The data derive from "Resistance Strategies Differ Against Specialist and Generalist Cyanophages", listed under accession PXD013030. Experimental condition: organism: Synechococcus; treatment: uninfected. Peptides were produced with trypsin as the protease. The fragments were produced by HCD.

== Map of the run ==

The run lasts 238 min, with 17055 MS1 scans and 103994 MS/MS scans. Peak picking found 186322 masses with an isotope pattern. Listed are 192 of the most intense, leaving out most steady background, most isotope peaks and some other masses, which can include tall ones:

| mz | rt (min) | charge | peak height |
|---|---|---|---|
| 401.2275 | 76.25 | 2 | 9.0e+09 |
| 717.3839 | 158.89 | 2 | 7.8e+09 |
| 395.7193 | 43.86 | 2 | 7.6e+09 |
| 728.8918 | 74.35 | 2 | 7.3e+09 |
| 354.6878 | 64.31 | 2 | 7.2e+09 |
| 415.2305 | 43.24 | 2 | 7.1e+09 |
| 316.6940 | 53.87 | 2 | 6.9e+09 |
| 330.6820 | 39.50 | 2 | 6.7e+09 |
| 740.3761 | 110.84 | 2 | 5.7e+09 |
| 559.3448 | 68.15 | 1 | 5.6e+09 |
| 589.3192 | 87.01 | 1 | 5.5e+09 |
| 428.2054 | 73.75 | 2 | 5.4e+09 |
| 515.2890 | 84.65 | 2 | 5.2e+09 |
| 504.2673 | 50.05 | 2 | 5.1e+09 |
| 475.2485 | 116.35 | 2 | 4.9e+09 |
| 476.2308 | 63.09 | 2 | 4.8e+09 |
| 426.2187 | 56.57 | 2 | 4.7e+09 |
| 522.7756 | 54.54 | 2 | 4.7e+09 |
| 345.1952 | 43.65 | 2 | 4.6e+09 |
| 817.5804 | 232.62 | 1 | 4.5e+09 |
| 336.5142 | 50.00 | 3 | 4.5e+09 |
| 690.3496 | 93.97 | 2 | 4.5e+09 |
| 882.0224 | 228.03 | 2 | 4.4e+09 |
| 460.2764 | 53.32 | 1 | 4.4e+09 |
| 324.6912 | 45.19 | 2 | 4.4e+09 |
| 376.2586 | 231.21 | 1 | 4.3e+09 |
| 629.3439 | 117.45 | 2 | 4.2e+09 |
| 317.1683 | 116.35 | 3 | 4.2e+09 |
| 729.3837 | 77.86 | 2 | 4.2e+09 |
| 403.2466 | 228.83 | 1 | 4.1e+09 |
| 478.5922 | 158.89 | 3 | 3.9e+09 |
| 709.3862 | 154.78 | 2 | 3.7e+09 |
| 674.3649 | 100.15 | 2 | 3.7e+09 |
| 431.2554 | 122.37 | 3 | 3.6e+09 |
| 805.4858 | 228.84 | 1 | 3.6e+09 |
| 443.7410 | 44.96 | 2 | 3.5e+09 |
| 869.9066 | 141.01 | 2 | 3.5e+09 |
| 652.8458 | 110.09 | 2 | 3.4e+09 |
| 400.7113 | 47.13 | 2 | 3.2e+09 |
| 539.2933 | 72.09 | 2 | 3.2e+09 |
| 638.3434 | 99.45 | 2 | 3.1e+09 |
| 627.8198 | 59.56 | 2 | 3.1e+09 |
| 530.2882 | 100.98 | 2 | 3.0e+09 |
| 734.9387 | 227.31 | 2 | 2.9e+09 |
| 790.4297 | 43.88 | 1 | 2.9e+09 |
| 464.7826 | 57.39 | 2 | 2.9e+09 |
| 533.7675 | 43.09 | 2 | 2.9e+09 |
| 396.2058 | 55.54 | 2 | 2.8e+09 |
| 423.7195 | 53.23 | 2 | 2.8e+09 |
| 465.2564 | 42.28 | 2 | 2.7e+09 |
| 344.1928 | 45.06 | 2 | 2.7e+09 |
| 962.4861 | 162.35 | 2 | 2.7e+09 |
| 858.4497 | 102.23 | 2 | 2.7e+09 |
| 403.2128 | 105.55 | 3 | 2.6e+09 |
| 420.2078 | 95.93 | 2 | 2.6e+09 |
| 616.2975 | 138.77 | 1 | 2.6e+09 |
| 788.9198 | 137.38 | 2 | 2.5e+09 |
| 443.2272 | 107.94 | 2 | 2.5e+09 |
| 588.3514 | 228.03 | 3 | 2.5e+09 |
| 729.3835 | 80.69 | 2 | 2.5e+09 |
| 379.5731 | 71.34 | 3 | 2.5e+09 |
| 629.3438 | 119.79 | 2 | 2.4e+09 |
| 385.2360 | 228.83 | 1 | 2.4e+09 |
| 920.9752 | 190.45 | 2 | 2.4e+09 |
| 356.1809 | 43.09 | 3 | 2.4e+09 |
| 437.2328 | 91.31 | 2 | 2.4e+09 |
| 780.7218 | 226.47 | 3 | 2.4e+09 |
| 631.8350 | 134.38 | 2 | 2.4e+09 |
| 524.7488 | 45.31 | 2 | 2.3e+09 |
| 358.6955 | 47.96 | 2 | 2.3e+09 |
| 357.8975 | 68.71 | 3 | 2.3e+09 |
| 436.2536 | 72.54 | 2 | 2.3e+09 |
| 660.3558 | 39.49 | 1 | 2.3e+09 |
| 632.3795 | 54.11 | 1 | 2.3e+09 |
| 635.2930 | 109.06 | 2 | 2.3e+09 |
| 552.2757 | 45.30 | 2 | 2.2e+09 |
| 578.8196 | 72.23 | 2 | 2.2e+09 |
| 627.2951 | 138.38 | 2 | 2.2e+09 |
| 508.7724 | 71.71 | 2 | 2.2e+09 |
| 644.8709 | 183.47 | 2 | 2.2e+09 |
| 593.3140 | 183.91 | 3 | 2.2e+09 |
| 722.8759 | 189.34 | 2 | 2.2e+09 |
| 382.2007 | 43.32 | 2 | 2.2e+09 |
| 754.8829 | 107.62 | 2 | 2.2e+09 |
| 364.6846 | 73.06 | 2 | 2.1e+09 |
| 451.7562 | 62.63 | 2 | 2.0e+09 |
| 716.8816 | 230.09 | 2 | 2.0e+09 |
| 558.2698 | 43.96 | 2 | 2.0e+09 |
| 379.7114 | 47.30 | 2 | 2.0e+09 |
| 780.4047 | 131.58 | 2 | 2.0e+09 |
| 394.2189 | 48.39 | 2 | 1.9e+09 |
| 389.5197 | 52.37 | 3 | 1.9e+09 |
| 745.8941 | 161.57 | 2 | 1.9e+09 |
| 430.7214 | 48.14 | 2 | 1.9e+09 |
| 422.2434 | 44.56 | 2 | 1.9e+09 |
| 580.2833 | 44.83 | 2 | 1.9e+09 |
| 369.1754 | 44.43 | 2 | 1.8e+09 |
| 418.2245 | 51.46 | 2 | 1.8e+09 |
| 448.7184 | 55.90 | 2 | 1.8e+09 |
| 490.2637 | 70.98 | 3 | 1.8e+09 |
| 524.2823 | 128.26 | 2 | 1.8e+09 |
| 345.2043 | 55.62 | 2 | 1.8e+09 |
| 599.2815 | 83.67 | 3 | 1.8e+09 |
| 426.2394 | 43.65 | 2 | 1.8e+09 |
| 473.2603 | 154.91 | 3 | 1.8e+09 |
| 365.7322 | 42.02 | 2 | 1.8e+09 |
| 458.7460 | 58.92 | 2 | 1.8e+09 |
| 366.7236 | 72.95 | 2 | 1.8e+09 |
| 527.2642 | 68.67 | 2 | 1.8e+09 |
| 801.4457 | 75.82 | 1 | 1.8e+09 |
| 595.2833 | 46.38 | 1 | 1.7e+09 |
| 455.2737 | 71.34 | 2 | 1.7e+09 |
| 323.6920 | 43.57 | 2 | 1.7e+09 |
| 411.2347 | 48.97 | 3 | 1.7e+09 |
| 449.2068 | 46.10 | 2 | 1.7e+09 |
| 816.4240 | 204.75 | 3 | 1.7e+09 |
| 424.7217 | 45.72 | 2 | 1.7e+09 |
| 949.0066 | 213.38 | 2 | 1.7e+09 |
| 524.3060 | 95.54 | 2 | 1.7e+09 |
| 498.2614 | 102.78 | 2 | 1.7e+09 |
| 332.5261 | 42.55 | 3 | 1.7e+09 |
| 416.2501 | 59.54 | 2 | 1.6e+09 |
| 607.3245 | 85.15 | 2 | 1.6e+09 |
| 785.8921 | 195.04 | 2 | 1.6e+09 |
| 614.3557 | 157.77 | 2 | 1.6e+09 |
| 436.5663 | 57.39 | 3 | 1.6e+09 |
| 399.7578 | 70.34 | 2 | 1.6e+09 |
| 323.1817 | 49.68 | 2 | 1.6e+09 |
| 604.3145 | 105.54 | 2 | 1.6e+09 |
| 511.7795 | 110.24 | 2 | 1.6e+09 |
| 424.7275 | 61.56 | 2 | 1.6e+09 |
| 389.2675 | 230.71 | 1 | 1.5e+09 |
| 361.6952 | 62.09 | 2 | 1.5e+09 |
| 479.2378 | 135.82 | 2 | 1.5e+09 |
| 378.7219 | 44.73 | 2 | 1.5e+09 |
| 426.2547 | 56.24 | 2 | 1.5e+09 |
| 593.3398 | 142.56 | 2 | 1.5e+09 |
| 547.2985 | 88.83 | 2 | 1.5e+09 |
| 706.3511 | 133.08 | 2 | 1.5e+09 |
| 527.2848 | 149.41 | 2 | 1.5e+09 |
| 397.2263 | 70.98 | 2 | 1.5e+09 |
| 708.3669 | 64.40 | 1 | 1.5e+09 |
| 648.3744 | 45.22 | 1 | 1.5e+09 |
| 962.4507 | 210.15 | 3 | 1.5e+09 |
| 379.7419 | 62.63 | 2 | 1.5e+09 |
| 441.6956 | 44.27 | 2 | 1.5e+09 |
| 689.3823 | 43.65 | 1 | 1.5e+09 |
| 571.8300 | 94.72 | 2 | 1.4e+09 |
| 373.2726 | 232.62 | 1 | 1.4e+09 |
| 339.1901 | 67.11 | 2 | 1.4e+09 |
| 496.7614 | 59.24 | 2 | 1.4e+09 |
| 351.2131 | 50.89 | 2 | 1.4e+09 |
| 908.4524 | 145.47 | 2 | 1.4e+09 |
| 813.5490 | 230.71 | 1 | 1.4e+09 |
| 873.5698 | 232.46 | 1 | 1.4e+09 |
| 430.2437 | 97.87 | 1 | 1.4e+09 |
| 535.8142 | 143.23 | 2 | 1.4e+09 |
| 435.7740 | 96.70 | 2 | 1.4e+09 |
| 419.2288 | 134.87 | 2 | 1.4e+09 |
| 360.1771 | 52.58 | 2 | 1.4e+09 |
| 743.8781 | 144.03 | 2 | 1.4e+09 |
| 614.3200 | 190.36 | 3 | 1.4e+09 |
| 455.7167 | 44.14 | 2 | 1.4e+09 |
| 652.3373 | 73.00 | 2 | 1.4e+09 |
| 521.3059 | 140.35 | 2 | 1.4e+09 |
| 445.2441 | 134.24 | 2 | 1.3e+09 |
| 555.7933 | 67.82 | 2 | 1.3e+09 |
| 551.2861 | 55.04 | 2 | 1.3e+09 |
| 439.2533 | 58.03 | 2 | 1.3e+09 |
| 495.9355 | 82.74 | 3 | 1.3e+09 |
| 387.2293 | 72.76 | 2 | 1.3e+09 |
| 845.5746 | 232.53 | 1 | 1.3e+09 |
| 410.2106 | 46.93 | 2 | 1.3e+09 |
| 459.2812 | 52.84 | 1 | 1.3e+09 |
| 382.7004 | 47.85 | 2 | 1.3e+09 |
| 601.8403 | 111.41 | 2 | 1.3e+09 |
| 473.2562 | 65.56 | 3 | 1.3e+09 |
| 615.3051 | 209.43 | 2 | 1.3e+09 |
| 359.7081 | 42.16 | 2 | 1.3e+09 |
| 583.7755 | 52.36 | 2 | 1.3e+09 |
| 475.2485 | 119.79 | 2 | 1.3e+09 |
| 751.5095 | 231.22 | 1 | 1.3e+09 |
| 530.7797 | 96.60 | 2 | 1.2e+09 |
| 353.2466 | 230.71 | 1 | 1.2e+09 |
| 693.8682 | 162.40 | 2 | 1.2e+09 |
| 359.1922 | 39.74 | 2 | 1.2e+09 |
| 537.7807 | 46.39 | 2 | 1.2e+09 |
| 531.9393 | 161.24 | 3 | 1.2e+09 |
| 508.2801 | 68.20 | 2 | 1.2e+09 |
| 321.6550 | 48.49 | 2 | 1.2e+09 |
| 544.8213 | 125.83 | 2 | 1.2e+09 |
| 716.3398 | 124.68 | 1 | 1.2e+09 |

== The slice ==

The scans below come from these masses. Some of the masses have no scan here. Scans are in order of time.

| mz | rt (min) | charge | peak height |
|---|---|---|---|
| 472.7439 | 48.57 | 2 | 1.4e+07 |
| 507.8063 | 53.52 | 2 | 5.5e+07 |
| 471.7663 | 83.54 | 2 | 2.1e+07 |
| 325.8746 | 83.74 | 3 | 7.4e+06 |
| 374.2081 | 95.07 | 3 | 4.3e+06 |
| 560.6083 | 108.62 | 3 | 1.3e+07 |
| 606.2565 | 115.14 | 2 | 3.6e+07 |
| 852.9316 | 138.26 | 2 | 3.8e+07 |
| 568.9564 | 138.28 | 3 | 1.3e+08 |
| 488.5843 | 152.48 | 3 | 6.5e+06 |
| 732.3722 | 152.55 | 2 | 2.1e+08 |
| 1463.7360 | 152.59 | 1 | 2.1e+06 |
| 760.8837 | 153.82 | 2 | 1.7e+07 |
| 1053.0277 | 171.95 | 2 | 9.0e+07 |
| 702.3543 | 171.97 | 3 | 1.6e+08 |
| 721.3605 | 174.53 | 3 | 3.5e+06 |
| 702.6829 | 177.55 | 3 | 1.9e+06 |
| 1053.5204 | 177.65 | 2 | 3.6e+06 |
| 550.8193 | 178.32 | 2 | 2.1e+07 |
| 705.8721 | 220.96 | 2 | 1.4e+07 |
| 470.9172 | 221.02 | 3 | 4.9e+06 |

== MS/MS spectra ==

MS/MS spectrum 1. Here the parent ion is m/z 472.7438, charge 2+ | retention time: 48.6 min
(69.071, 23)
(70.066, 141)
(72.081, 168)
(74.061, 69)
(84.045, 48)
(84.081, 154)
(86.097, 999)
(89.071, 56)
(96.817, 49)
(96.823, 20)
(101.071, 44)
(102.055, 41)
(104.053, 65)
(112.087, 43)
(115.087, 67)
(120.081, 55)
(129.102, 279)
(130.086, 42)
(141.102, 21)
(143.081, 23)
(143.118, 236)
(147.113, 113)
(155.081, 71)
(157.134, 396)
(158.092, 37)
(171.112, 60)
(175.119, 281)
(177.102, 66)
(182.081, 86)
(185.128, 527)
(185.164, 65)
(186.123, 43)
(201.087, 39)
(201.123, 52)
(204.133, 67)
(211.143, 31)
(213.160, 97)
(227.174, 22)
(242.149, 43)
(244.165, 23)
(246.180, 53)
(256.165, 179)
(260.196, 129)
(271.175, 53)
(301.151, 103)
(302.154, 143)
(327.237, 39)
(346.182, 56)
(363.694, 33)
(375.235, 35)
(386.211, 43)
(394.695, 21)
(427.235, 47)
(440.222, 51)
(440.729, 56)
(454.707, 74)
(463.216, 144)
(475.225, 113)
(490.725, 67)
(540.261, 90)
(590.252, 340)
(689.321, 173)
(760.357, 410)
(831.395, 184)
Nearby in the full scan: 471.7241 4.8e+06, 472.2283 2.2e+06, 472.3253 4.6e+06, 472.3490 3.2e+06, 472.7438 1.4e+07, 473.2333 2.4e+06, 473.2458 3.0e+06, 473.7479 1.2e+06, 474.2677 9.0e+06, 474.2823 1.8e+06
Best match: IAAVDENGR - 99%
Peak identities: {"y1": 175.119, "y3": 346.182, "y4": 475.225, "y5": 590.252, "y6": 689.321, "y7": 760.357, "y8": 831.395, "b2": 185.128, "b3": 256.165, "y1-NH3": 158.092, "a2": 157.134, "int(AA-CO)": 115.087, "int(AA)": 143.081, "int(AV-CO)": 143.118, "int(AV)": 171.112, "int(AAV)": 242.149, "imm(V)": 72.081, "imm(E-H2O)": 84.045, "imm(L/I)": 86.097, "imm(E)": 102.055, "imm(R-NH3)": 112.087}

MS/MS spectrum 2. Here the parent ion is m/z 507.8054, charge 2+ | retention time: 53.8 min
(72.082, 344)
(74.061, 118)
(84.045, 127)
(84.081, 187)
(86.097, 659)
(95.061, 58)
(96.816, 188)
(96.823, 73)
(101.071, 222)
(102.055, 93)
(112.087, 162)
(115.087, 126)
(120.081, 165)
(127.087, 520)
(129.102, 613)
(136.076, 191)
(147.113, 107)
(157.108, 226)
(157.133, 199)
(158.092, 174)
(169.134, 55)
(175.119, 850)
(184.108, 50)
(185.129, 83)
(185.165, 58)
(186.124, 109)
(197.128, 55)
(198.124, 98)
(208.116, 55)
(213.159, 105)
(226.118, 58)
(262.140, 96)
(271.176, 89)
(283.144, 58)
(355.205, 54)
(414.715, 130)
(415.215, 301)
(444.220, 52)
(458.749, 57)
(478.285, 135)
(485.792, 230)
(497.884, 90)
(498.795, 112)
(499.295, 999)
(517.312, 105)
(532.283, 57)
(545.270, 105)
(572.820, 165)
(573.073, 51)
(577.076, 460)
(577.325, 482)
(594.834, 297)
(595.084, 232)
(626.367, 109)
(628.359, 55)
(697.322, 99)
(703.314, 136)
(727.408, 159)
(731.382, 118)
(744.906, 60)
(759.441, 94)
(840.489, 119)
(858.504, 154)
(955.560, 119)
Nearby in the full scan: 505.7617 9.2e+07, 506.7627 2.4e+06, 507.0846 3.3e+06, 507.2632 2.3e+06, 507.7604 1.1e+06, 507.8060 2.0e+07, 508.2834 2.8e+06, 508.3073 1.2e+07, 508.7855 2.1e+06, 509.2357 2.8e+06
Best match: RVIEQTLR - 99%
Peak identities: {"y1": 175.119, "y4": 517.312, "y6": 759.441, "y7": 858.504, "b5": 626.367, "b6": 727.408, "b7": 840.489, "y1-H2O": 157.108, "y1-NH3": 158.092, "y2-NH3": 271.176, "b6-H2O^2": 355.205, "precursor-H2O^2": 498.795, "precursor-NH3^2": 499.295, "imm(V)": 72.082, "imm(T)": 74.061, "imm(E-H2O)": 84.045, "imm(L/I)": 86.097, "imm(Q)": 101.071, "imm(E)": 102.055, "imm(R-NH3)": 112.087}

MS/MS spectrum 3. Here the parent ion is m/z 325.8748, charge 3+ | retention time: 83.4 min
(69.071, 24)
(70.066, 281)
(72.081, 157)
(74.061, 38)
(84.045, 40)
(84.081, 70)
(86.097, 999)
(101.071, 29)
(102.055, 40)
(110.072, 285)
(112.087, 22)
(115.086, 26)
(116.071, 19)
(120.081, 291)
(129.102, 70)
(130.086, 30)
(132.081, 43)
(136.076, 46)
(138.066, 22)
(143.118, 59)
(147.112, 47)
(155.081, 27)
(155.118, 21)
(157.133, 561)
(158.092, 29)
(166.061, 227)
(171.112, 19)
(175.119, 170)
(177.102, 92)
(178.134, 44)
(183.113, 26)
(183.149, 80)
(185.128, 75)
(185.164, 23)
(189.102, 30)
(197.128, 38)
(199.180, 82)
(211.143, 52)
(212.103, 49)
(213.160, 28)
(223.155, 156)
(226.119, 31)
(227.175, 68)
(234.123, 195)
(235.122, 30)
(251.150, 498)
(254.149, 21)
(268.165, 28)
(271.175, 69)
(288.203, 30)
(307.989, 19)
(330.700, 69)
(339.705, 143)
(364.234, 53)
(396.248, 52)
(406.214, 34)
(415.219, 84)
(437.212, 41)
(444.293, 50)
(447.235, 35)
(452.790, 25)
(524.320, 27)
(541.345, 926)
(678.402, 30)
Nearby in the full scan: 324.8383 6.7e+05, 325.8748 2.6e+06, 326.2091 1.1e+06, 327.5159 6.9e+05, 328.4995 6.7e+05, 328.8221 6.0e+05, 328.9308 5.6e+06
Best match: AILHPGLVR - 99%
Peak identities: {"y1": 175.119, "y4": 444.293, "y5": 541.345, "y5^2": 271.175, "y6": 678.402, "y6^2": 339.705, "y7^2": 396.248, "y8^2": 452.790, "b2": 185.128, "y1-NH3": 158.092, "y5-NH3": 524.320, "a2": 157.133, "int(GL-CO)": 143.118, "int(PG)": 155.081, "int(GL)": 171.112, "int(LV-CO)": 185.164, "int(IL-CO)": 199.180, "int(LV)": 213.160, "int(LH-CO)": 223.155, "int(IL)": 227.175, "int(LH)": 251.150, "int(PGL)": 268.165, "int(ILH)": 364.234, "imm(P)": 70.066, "imm(V)": 72.081, "imm(L/I)": 86.097, "imm(H)": 110.072, "imm(R-NH3)": 112.087}

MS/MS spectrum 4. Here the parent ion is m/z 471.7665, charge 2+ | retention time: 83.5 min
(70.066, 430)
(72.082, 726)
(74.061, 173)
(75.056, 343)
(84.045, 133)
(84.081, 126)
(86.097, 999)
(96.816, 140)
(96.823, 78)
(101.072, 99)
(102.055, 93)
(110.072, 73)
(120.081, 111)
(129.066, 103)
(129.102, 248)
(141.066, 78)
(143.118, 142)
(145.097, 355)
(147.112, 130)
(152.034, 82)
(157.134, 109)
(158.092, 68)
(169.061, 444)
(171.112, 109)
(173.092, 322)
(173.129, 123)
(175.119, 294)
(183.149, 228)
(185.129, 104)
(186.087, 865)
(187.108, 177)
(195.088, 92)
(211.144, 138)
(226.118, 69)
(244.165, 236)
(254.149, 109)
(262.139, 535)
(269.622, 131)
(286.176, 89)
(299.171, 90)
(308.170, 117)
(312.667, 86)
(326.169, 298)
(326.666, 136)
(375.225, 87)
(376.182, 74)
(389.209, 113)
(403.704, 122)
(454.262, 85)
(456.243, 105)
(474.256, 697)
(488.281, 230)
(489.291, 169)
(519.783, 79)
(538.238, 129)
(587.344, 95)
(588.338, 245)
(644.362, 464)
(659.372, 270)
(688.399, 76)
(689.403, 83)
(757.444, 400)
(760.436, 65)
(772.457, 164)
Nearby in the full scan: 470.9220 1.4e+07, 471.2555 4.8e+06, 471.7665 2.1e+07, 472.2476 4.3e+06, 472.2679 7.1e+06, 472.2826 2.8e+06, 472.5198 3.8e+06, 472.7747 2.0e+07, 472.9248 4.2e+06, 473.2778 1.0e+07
Best match: GQLGIPTEK - 99%
Peak identities: {"y1": 147.112, "y4": 474.256, "y5": 587.344, "y6": 644.362, "y7": 757.444, "b2": 186.087, "b3": 299.171, "y1-H2O": 129.102, "y4-H2O": 456.243, "b2-NH3": 169.061, "a2": 158.092, "imm(P)": 70.066, "imm(T)": 74.061, "imm(E-H2O)": 84.045, "imm(K-NH3)": 84.081, "imm(L/I)": 86.097, "imm(Q)": 101.072, "imm(E)": 102.055}

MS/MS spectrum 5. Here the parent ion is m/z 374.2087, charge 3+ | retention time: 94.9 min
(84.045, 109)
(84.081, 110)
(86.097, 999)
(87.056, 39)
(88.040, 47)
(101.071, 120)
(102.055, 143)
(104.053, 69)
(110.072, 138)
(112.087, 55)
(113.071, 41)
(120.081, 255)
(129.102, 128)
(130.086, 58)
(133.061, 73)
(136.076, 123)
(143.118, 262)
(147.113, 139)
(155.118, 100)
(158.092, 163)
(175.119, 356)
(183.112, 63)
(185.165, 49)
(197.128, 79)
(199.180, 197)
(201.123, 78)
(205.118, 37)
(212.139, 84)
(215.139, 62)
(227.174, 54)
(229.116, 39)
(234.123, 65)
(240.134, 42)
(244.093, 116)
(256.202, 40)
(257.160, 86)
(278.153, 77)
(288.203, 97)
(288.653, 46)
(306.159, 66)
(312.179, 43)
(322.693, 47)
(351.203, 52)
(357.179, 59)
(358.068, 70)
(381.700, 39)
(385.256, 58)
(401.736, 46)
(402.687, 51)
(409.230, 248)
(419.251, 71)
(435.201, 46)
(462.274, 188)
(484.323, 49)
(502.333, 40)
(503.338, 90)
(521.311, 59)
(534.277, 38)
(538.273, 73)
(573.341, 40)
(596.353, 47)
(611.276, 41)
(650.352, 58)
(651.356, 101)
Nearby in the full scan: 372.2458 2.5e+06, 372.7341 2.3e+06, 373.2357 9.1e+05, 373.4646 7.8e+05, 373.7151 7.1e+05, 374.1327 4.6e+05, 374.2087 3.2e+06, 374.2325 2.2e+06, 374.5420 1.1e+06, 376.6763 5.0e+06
Best match: LLDQLEPHR - 99%
Peak identities: {"y1": 175.119, "y2": 312.179, "y3": 409.230, "y3^2": 205.118, "y4": 538.273, "y5": 651.356, "b2": 227.174, "y1-NH3": 158.092, "y6-NH3^2": 381.700, "a2": 199.180, "int(LDQ)": 357.179, "imm(E-H2O)": 84.045, "imm(L/I)": 86.097, "imm(D)": 88.040, "imm(Q)": 101.071, "imm(E)": 102.055, "imm(H)": 110.072, "imm(R-NH3)": 112.087}

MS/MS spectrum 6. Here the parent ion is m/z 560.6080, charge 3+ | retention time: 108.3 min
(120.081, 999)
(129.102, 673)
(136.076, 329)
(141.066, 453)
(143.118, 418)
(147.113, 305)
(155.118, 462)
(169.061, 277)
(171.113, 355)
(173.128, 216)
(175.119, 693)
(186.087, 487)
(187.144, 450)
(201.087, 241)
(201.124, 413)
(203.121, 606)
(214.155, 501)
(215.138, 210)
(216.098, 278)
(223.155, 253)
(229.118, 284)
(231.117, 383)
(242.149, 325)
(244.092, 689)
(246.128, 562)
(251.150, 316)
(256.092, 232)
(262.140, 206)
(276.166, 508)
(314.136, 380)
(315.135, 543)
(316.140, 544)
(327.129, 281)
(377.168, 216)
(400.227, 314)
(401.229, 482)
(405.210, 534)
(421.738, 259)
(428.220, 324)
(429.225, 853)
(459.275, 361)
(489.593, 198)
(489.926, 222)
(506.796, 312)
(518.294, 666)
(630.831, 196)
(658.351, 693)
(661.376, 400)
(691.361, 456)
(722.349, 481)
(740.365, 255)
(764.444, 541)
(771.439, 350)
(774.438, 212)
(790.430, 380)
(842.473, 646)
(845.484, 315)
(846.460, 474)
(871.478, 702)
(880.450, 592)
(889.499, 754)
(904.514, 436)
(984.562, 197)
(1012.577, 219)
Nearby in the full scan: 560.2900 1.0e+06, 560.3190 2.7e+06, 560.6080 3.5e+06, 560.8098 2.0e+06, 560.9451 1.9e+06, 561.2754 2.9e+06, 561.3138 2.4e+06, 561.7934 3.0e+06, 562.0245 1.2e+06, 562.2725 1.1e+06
Best match: unknown

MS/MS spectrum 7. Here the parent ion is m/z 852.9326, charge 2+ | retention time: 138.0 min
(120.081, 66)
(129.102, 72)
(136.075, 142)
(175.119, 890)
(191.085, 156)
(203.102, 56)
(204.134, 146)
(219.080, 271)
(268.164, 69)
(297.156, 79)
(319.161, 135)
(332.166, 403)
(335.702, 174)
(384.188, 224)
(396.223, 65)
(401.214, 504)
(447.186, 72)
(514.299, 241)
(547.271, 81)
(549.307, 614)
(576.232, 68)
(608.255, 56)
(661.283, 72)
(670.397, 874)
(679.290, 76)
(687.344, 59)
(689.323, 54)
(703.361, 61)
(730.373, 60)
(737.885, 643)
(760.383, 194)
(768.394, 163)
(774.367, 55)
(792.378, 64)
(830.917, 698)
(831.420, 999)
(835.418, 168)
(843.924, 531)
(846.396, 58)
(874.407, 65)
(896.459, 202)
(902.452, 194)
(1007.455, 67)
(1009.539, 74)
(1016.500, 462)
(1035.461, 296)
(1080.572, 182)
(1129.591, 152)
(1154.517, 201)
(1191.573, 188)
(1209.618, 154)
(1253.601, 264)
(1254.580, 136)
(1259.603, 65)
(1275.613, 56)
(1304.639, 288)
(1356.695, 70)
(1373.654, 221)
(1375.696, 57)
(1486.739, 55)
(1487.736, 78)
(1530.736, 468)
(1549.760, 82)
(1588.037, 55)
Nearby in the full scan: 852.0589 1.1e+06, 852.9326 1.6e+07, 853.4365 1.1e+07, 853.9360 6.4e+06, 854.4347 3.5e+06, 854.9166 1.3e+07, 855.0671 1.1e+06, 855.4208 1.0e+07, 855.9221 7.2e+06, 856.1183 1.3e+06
Best match: TETFEALQDRIPER - 99%
Peak identities: {"y1": 175.119, "y3": 401.214, "y4": 514.299, "y5": 670.397, "y9^2": 549.307, "y12^2": 737.885, "b5": 608.255, "b6": 679.290, "b7": 792.378, "b9": 1035.461, "b10": 1191.573, "b11": 1304.639, "b13": 1530.736, "y3-NH3": 384.188, "y6-NH3": 768.394, "y7-NH3": 896.459, "y8-NH3": 1009.539, "y9-NH3": 1080.572, "y10-NH3": 1209.618, "y11-NH3": 1356.695, "b6-H2O": 661.283, "b7-H2O": 774.367, "a2": 203.102, "precursor-H2O^2": 843.924, "imm(F)": 120.081}

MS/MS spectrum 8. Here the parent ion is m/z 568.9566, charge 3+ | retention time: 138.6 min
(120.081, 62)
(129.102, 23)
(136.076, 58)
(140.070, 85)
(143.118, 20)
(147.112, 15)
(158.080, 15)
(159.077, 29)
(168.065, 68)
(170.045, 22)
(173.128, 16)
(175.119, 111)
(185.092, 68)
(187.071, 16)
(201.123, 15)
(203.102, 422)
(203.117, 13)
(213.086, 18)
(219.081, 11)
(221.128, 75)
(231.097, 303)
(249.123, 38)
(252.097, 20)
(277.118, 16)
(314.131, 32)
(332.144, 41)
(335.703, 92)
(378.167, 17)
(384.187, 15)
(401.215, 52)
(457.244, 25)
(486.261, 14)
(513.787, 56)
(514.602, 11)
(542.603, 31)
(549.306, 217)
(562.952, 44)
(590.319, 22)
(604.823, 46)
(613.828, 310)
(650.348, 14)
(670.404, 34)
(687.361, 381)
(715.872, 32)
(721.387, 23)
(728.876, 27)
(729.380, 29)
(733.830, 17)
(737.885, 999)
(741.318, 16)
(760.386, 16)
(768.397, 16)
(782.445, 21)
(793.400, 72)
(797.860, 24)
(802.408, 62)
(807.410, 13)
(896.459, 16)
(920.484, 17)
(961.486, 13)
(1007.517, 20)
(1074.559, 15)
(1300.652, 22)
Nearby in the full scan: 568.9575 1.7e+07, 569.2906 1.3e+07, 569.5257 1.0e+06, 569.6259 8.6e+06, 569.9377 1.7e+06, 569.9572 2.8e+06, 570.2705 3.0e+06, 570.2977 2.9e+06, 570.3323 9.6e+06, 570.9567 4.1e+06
Same neutral mass as scan 7, at another charge. Recurring here: scan 7's y1, y3, y5, y9^2 and y12^2.
Best match: TETFEALQDRIPER - 99%
Peak identities: {"y1": 175.119, "y3": 401.215, "y5": 670.404, "y5^2": 335.703, "y7^2": 457.244, "y8^2": 513.787, "y9^2": 549.306, "y10^2": 613.828, "y11^2": 687.361, "y12^2": 737.885, "y13^2": 802.408, "b2": 231.097, "b3": 332.144, "y3-NH3": 384.187, "y6-NH3": 768.397, "y7-NH3": 896.459, "y10-H2O^2": 604.823, "y12-H2O^2": 728.876, "y13-H2O^2": 793.400, "b2-H2O": 213.086, "b3-H2O": 314.131, "a2": 203.102, "precursor-H2O^3": 562.952, "int(TF-CO)": 221.128, "int(TF)": 249.123, "int(FE)": 277.118, "int(ETF)": 378.167, "imm(F)": 120.081, "y12-H2O^2 iso1": 729.380}

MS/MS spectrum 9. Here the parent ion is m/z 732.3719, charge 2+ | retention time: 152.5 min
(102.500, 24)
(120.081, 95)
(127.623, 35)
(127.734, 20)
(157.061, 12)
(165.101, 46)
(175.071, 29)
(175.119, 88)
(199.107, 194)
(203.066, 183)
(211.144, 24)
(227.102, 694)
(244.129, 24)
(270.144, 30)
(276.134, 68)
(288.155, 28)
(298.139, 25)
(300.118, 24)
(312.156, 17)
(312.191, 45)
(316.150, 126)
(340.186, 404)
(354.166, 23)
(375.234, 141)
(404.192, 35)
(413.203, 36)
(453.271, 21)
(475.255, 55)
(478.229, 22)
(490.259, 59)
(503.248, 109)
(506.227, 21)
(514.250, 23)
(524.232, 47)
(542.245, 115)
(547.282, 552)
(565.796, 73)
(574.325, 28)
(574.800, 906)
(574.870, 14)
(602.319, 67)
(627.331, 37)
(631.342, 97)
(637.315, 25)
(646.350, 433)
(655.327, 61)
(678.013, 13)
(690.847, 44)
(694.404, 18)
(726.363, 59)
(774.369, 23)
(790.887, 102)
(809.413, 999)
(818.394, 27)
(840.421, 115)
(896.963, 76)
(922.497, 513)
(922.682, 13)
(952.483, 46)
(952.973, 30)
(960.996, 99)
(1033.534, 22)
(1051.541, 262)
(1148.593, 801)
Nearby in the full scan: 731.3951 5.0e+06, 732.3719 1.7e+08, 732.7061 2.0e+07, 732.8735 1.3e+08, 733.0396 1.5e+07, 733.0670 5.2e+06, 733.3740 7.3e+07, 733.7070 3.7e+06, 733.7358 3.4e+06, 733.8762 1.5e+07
Best match: SDLPEIYVGDTVR - 99%
Peak identities: {"y1": 175.119, "y3": 375.234, "y4": 490.259, "y5": 547.282, "y6": 646.350, "y7": 809.413, "y8": 922.497, "y9": 1051.541, "y10": 1148.593, "y10^2": 574.800, "y11^2": 631.342, "b2": 203.066, "b3": 316.150, "b4": 413.203, "b5": 542.245, "b6": 655.327, "b7": 818.394, "y9-H2O": 1033.534, "y10-H2O^2": 565.796, "b3-H2O": 298.139, "b5-H2O": 524.232, "b6-H2O": 637.315, "a2": 175.071, "a3": 288.155, "a5": 514.250, "a6": 627.331, "int(PE-CO)": 199.107, "int(LP)": 211.144, "int(PE)": 227.102, "int(LPE)": 340.186, "int(LPEI)": 453.271, "int(PEIY)": 503.248, "int(PEIYV)": 602.319}

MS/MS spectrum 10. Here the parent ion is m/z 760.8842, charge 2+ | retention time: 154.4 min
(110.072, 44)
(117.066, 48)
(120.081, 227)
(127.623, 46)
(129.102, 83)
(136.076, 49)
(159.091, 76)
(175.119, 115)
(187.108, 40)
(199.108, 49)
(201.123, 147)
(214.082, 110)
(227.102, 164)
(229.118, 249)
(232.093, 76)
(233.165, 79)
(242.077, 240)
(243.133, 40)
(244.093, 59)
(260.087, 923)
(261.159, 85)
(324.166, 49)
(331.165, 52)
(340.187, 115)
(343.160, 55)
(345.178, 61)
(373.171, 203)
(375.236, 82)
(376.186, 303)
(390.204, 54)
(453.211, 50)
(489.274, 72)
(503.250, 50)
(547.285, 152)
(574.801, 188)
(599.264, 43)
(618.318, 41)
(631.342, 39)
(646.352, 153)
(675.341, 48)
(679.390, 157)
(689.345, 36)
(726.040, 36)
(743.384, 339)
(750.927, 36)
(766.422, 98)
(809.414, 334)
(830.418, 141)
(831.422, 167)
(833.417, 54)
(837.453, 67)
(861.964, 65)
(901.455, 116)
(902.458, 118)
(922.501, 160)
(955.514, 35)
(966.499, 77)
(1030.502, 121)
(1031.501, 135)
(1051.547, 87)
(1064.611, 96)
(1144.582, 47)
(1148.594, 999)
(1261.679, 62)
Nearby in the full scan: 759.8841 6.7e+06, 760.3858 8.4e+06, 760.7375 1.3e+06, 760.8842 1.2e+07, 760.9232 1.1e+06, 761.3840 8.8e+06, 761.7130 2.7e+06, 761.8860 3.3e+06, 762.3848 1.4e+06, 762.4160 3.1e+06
Compared with scan 9, this peptide measures about 57.02 Da heavier. Shared peaks include scan 9's y5, y6, y7, y8, y9, y10, y10^2 and y11^2. Shifted by that mass: that scan's b2 to 260.087, b3 to 373.171, b5 to 599.264.
Best match: [Carbamidomethyl]-SDLPEIYVGDTVR - 70% / SD[Carbamidomethyl]LPEIYVGDTVR - 5%
Too few site-determining ions to place the modification firmly.
Peak identities (first sequence): {"y1": 175.119, "y3": 375.236, "y5": 547.285, "y6": 646.352, "y7": 809.414, "y8": 922.501, "y9": 1051.547, "y10": 1148.594, "y10^2": 574.801, "y11": 1261.679, "y11^2": 631.342, "b2": 260.087, "b3": 373.171, "b5": 599.264, "b9": 1031.501, "b2-H2O": 242.077, "a1": 117.066, "a2": 232.093, "a3": 345.178, "int(PE-CO)": 199.108, "int(TV)": 201.123, "int(PE)": 227.102, "int(DL)": 229.118, "int(EI)": 243.133, "int(LPE)": 340.187, "int(PEIY)": 503.250, "imm(Y)": 136.076}

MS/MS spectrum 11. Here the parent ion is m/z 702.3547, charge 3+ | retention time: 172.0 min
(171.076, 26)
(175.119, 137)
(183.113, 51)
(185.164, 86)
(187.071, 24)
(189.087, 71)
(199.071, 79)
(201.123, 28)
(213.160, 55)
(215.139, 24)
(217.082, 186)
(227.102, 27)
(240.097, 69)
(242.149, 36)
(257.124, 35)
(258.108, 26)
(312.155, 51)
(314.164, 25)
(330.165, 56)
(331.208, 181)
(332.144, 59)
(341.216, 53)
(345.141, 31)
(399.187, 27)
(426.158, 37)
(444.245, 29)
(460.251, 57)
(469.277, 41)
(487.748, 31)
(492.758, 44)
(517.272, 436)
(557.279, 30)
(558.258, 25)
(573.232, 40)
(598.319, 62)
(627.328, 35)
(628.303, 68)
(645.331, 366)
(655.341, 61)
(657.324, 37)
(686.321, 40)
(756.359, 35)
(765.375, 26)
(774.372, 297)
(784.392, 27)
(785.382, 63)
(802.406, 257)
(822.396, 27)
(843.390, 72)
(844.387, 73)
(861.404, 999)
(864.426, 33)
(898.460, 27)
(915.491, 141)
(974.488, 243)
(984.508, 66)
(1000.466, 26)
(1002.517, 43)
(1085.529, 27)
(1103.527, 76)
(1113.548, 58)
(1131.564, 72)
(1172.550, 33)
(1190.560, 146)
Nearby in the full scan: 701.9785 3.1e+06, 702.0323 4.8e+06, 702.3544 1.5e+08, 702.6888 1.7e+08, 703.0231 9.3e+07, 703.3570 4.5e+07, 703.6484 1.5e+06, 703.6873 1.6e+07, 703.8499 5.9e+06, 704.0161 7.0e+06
Best match: VLQQEGFISEISEQGEGVR - 99%
Peak identities: {"y1": 175.119, "y3": 331.208, "y4": 460.251, "y5": 517.272, "y6": 645.331, "y7": 774.372, "y8": 861.404, "y9": 974.488, "y9^2": 487.748, "y10": 1103.527, "y11": 1190.560, "b2": 213.160, "b3": 341.216, "b4": 469.277, "b5": 598.319, "b6": 655.341, "b7": 802.406, "b8": 915.491, "b9": 1002.517, "b10": 1131.564, "y6-NH3": 628.303, "y6-H2O^2": 314.164, "y7-H2O": 756.359, "y8-H2O": 843.390, "y8-NH3": 844.387, "y10-H2O": 1085.529, "y11-H2O": 1172.550, "b7-H2O": 784.392, "b7-NH3": 785.382, "b8-NH3": 898.460, "b9-H2O": 984.508, "b10-H2O": 1113.548, "a2": 185.164, "int(IS-H2O)": 183.113, "int(EG)": 187.071, "int(SE-CO)": 189.087, "int(SE-H2O)": 199.071, "int(IS)": 201.123, "int(SE)": 217.082, "int(QE-H2O)": 240.097, "int(LQ)": 242.149, "int(QQ)": 257.124, "int(QE)": 258.108, "int(ISE-H2O)": 312.155, "int(ISE)": 330.165, "int(SEQ)": 345.141}

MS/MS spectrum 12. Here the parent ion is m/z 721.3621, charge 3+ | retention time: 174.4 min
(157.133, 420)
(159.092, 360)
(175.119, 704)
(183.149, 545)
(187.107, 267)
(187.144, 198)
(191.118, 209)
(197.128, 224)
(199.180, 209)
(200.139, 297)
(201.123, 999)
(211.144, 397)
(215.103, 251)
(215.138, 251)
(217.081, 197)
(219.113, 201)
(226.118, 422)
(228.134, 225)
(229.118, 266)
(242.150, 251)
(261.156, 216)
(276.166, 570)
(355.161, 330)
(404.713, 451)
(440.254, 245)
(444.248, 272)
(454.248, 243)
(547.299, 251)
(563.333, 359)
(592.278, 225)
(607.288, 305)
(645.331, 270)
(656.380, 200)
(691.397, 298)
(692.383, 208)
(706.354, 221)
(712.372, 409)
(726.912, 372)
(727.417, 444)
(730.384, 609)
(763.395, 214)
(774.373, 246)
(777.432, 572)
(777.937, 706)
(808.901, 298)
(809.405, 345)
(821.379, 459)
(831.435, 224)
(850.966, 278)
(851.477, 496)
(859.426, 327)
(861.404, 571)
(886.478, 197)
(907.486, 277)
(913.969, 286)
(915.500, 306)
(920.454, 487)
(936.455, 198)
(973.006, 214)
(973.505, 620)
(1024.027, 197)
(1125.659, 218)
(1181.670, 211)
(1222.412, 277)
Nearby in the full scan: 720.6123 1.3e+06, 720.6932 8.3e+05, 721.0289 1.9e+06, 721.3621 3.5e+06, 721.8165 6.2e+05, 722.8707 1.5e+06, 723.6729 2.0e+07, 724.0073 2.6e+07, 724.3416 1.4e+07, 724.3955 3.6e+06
Best match: [Carbamidomethyl]-VLQQEGFISEISEQGEGVR - 35%
Peak identities: {"y1": 175.119, "y6": 645.331, "y7": 774.373, "y8": 861.404, "b7": 859.426, "a7": 831.435}

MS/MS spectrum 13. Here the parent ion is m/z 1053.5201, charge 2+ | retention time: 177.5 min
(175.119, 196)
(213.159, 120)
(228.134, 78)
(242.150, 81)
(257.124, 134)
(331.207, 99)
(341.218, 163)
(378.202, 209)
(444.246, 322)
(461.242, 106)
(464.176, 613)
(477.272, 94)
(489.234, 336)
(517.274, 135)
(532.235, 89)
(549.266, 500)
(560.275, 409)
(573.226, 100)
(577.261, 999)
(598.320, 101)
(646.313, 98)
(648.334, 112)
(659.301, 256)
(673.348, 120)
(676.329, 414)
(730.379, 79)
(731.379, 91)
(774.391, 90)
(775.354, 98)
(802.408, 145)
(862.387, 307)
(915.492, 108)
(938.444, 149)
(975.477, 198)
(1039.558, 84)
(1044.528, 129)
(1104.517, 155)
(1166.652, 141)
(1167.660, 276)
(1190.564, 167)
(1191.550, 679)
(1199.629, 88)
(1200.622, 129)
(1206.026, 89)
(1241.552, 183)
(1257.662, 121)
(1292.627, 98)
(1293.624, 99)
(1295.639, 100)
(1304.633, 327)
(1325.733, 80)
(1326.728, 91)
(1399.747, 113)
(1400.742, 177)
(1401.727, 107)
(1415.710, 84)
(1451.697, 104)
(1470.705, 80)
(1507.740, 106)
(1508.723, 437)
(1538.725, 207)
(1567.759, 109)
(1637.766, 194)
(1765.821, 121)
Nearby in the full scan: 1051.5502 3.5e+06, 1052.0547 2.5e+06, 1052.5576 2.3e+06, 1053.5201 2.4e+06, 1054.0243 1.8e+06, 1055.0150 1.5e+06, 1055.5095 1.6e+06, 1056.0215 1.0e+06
Compared with scan 11, the neutral mass is about 0.98 Da heavier. Recurring here: scan 11's b2, b3, b5, b7, b8, y1, y3 and y5. Moved by the same mass: that scan's y6 to 646.313, y7 to 775.354, y8 to 862.387, y9 to 975.477, y10 to 1104.517.
Best match: VLQQEGFISEISEQ[Deamidated]GEGVR - 99%
Peak identities: {"y1": 175.119, "y3": 331.207, "y5": 517.274, "y6": 646.313, "y7": 775.354, "y8": 862.387, "y9": 975.477, "y10": 1104.517, "y11": 1191.550, "y12": 1304.633, "y13": 1451.697, "y14": 1508.723, "y15": 1637.766, "y16": 1765.821, "b2": 213.159, "b3": 341.218, "b5": 598.320, "b7": 802.408, "b8": 915.492, "y17-H2O^2": 938.444}

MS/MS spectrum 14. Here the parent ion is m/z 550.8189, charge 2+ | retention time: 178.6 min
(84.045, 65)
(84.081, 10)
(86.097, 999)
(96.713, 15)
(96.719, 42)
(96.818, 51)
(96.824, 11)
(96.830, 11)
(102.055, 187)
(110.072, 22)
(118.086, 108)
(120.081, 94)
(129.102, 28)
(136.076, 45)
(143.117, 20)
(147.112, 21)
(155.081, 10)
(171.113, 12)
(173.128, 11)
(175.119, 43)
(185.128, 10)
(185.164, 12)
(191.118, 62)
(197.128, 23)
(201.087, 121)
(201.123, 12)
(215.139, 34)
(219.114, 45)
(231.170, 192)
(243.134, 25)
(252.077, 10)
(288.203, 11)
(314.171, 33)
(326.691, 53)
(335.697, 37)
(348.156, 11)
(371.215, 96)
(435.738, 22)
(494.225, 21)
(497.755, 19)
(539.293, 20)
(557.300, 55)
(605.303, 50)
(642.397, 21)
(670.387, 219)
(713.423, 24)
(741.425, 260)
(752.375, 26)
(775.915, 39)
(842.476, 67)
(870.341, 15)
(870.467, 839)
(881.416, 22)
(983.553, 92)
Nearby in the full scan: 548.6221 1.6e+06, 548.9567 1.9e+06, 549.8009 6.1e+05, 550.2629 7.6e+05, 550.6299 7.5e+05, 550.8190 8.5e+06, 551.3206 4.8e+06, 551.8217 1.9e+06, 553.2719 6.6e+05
Best match: RLDATLAELV - 98%
Peak identities: {"y1": 118.086, "y2": 231.170, "b5": 557.300, "b6": 670.387, "b6^2": 335.697, "b7": 741.425, "b7^2": 371.215, "b8": 870.467, "b8^2": 435.738, "b9": 983.553, "b5-H2O": 539.293, "b6-H2O^2": 326.691, "a6": 642.397, "a8": 842.476, "int(LA)": 185.128, "int(TL-H2O)": 197.128, "int(AE)": 201.087, "int(TL)": 215.139, "int(EL)": 243.134, "int(LAE)": 314.171, "imm(E-H2O)": 84.045, "imm(L/I)": 86.097, "imm(E)": 102.055}

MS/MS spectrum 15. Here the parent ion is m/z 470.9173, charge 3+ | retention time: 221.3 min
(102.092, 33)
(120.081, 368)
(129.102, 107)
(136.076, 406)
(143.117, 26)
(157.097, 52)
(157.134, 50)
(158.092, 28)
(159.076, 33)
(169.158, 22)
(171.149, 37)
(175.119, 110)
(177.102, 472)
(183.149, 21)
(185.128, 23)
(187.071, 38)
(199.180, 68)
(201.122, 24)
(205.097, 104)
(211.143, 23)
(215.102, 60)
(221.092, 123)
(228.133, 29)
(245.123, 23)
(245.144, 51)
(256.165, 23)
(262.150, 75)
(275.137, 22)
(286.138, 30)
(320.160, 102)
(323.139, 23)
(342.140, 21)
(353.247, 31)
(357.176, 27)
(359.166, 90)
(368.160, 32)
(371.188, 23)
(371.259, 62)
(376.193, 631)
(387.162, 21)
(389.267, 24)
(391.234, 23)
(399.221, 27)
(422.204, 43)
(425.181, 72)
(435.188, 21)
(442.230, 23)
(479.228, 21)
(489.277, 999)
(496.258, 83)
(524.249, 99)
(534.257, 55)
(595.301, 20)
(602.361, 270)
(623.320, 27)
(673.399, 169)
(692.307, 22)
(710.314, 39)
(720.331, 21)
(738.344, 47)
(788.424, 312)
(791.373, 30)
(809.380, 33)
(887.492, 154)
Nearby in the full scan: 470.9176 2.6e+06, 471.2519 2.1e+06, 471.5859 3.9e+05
Best match: GFYGVVDALINSR - 99%
Peak identities: {"y1": 175.119, "y2": 262.150, "y3": 376.193, "y4": 489.277, "y4^2": 245.144, "y5": 602.361, "y6": 673.399, "y7": 788.424, "y8": 887.492, "b2": 205.097, "b3": 368.160, "b4": 425.181, "b5": 524.249, "b6": 623.320, "b7": 738.344, "b8": 809.380, "y1-NH3": 158.092, "y2-NH3": 245.123, "y3-NH3": 359.166, "b7-H2O": 720.331, "b8-H2O": 791.373, "a2": 177.102, "a5": 496.258, "int(GV-CO)": 129.102, "int(GV)": 157.097, "int(AL-CO)": 157.134, "int(DA-CO)": 159.076, "int(AL)": 185.128, "int(DA)": 187.071, "int(VD)": 215.102, "int(YG)": 221.092, "int(IN)": 228.133, "int(GVV)": 256.165, "int(VDA)": 286.138, "int(YGV)": 320.160, "int(VDAL)": 399.221, "imm(F)": 120.081, "imm(Y)": 136.076}

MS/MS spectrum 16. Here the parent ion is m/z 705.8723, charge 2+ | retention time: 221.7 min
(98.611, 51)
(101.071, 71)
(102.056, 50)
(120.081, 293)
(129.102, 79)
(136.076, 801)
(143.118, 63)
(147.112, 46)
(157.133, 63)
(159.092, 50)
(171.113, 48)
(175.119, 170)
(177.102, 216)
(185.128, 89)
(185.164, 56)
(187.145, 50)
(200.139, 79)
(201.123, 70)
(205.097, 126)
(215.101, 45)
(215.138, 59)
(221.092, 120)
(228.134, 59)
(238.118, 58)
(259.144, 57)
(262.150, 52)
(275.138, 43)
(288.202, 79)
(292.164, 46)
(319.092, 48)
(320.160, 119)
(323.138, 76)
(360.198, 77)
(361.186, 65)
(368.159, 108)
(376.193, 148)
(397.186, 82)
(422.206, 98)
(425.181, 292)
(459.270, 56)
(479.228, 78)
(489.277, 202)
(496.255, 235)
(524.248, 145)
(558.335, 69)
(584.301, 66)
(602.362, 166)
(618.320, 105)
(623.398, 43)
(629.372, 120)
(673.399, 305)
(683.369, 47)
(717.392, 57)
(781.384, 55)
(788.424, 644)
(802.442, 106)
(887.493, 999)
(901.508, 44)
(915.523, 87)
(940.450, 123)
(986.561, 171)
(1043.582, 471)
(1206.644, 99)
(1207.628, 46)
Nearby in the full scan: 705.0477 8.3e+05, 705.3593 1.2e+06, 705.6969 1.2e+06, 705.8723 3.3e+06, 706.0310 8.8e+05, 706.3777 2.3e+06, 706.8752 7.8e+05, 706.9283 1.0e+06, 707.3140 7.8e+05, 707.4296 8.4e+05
The same neutral mass as scan 15, in a different charge state and at about the same time. Shared peaks include that scan's y1, y2, y3, y4, y5, y6, y7 and y8.
Best match: GFYGVVDALINSR - 99%
Peak identities: {"y1": 175.119, "y2": 262.150, "y3": 376.193, "y4": 489.277, "y5": 602.362, "y6": 673.399, "y7": 788.424, "y8": 887.493, "y9": 986.561, "y10": 1043.582, "y11": 1206.644, "b2": 205.097, "b3": 368.159, "b4": 425.181, "b5": 524.248, "a2": 177.102, "a4": 397.186, "a5": 496.255, "int(AL-CO)": 157.133, "int(AL)": 185.128, "int(IN-CO)": 200.139, "int(VD)": 215.101, "int(YG)": 221.092, "int(IN)": 228.134, "int(YGV)": 320.160, "imm(F)": 120.081, "imm(Y)": 136.076}

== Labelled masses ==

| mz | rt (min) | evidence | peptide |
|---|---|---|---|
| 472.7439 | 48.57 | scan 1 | IAAVDENGR |
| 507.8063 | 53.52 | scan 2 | RVIEQTLR |
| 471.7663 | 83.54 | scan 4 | GQLGIPTEK |
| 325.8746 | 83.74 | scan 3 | AILHPGLVR |
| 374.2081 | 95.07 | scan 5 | LLDQLEPHR |
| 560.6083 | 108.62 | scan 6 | unassigned |
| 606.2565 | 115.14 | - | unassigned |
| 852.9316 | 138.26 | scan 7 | TETFEALQDRIPER |
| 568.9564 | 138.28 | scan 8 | TETFEALQDRIPER |
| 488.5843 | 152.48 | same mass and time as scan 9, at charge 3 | SDLPEIYVGDTVR |
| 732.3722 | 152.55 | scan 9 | SDLPEIYVGDTVR |
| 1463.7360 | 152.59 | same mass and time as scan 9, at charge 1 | SDLPEIYVGDTVR |
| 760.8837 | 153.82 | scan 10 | [Carbamidomethyl]-SDLPEIYVGDTVR (uncertain) |
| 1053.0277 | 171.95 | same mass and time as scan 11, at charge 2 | VLQQEGFISEISEQGEGVR |
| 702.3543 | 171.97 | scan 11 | VLQQEGFISEISEQGEGVR |
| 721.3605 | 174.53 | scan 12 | [Carbamidomethyl]-VLQQEGFISEISEQGEGVR (only a guess) |
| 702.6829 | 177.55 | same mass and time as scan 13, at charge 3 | VLQQEGFISEISEQ[Deamidated]GEGVR |
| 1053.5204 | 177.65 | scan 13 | VLQQEGFISEISEQ[Deamidated]GEGVR |
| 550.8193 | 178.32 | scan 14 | RLDATLAELV |
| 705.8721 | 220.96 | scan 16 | GFYGVVDALINSR |
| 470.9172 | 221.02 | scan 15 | GFYGVVDALINSR |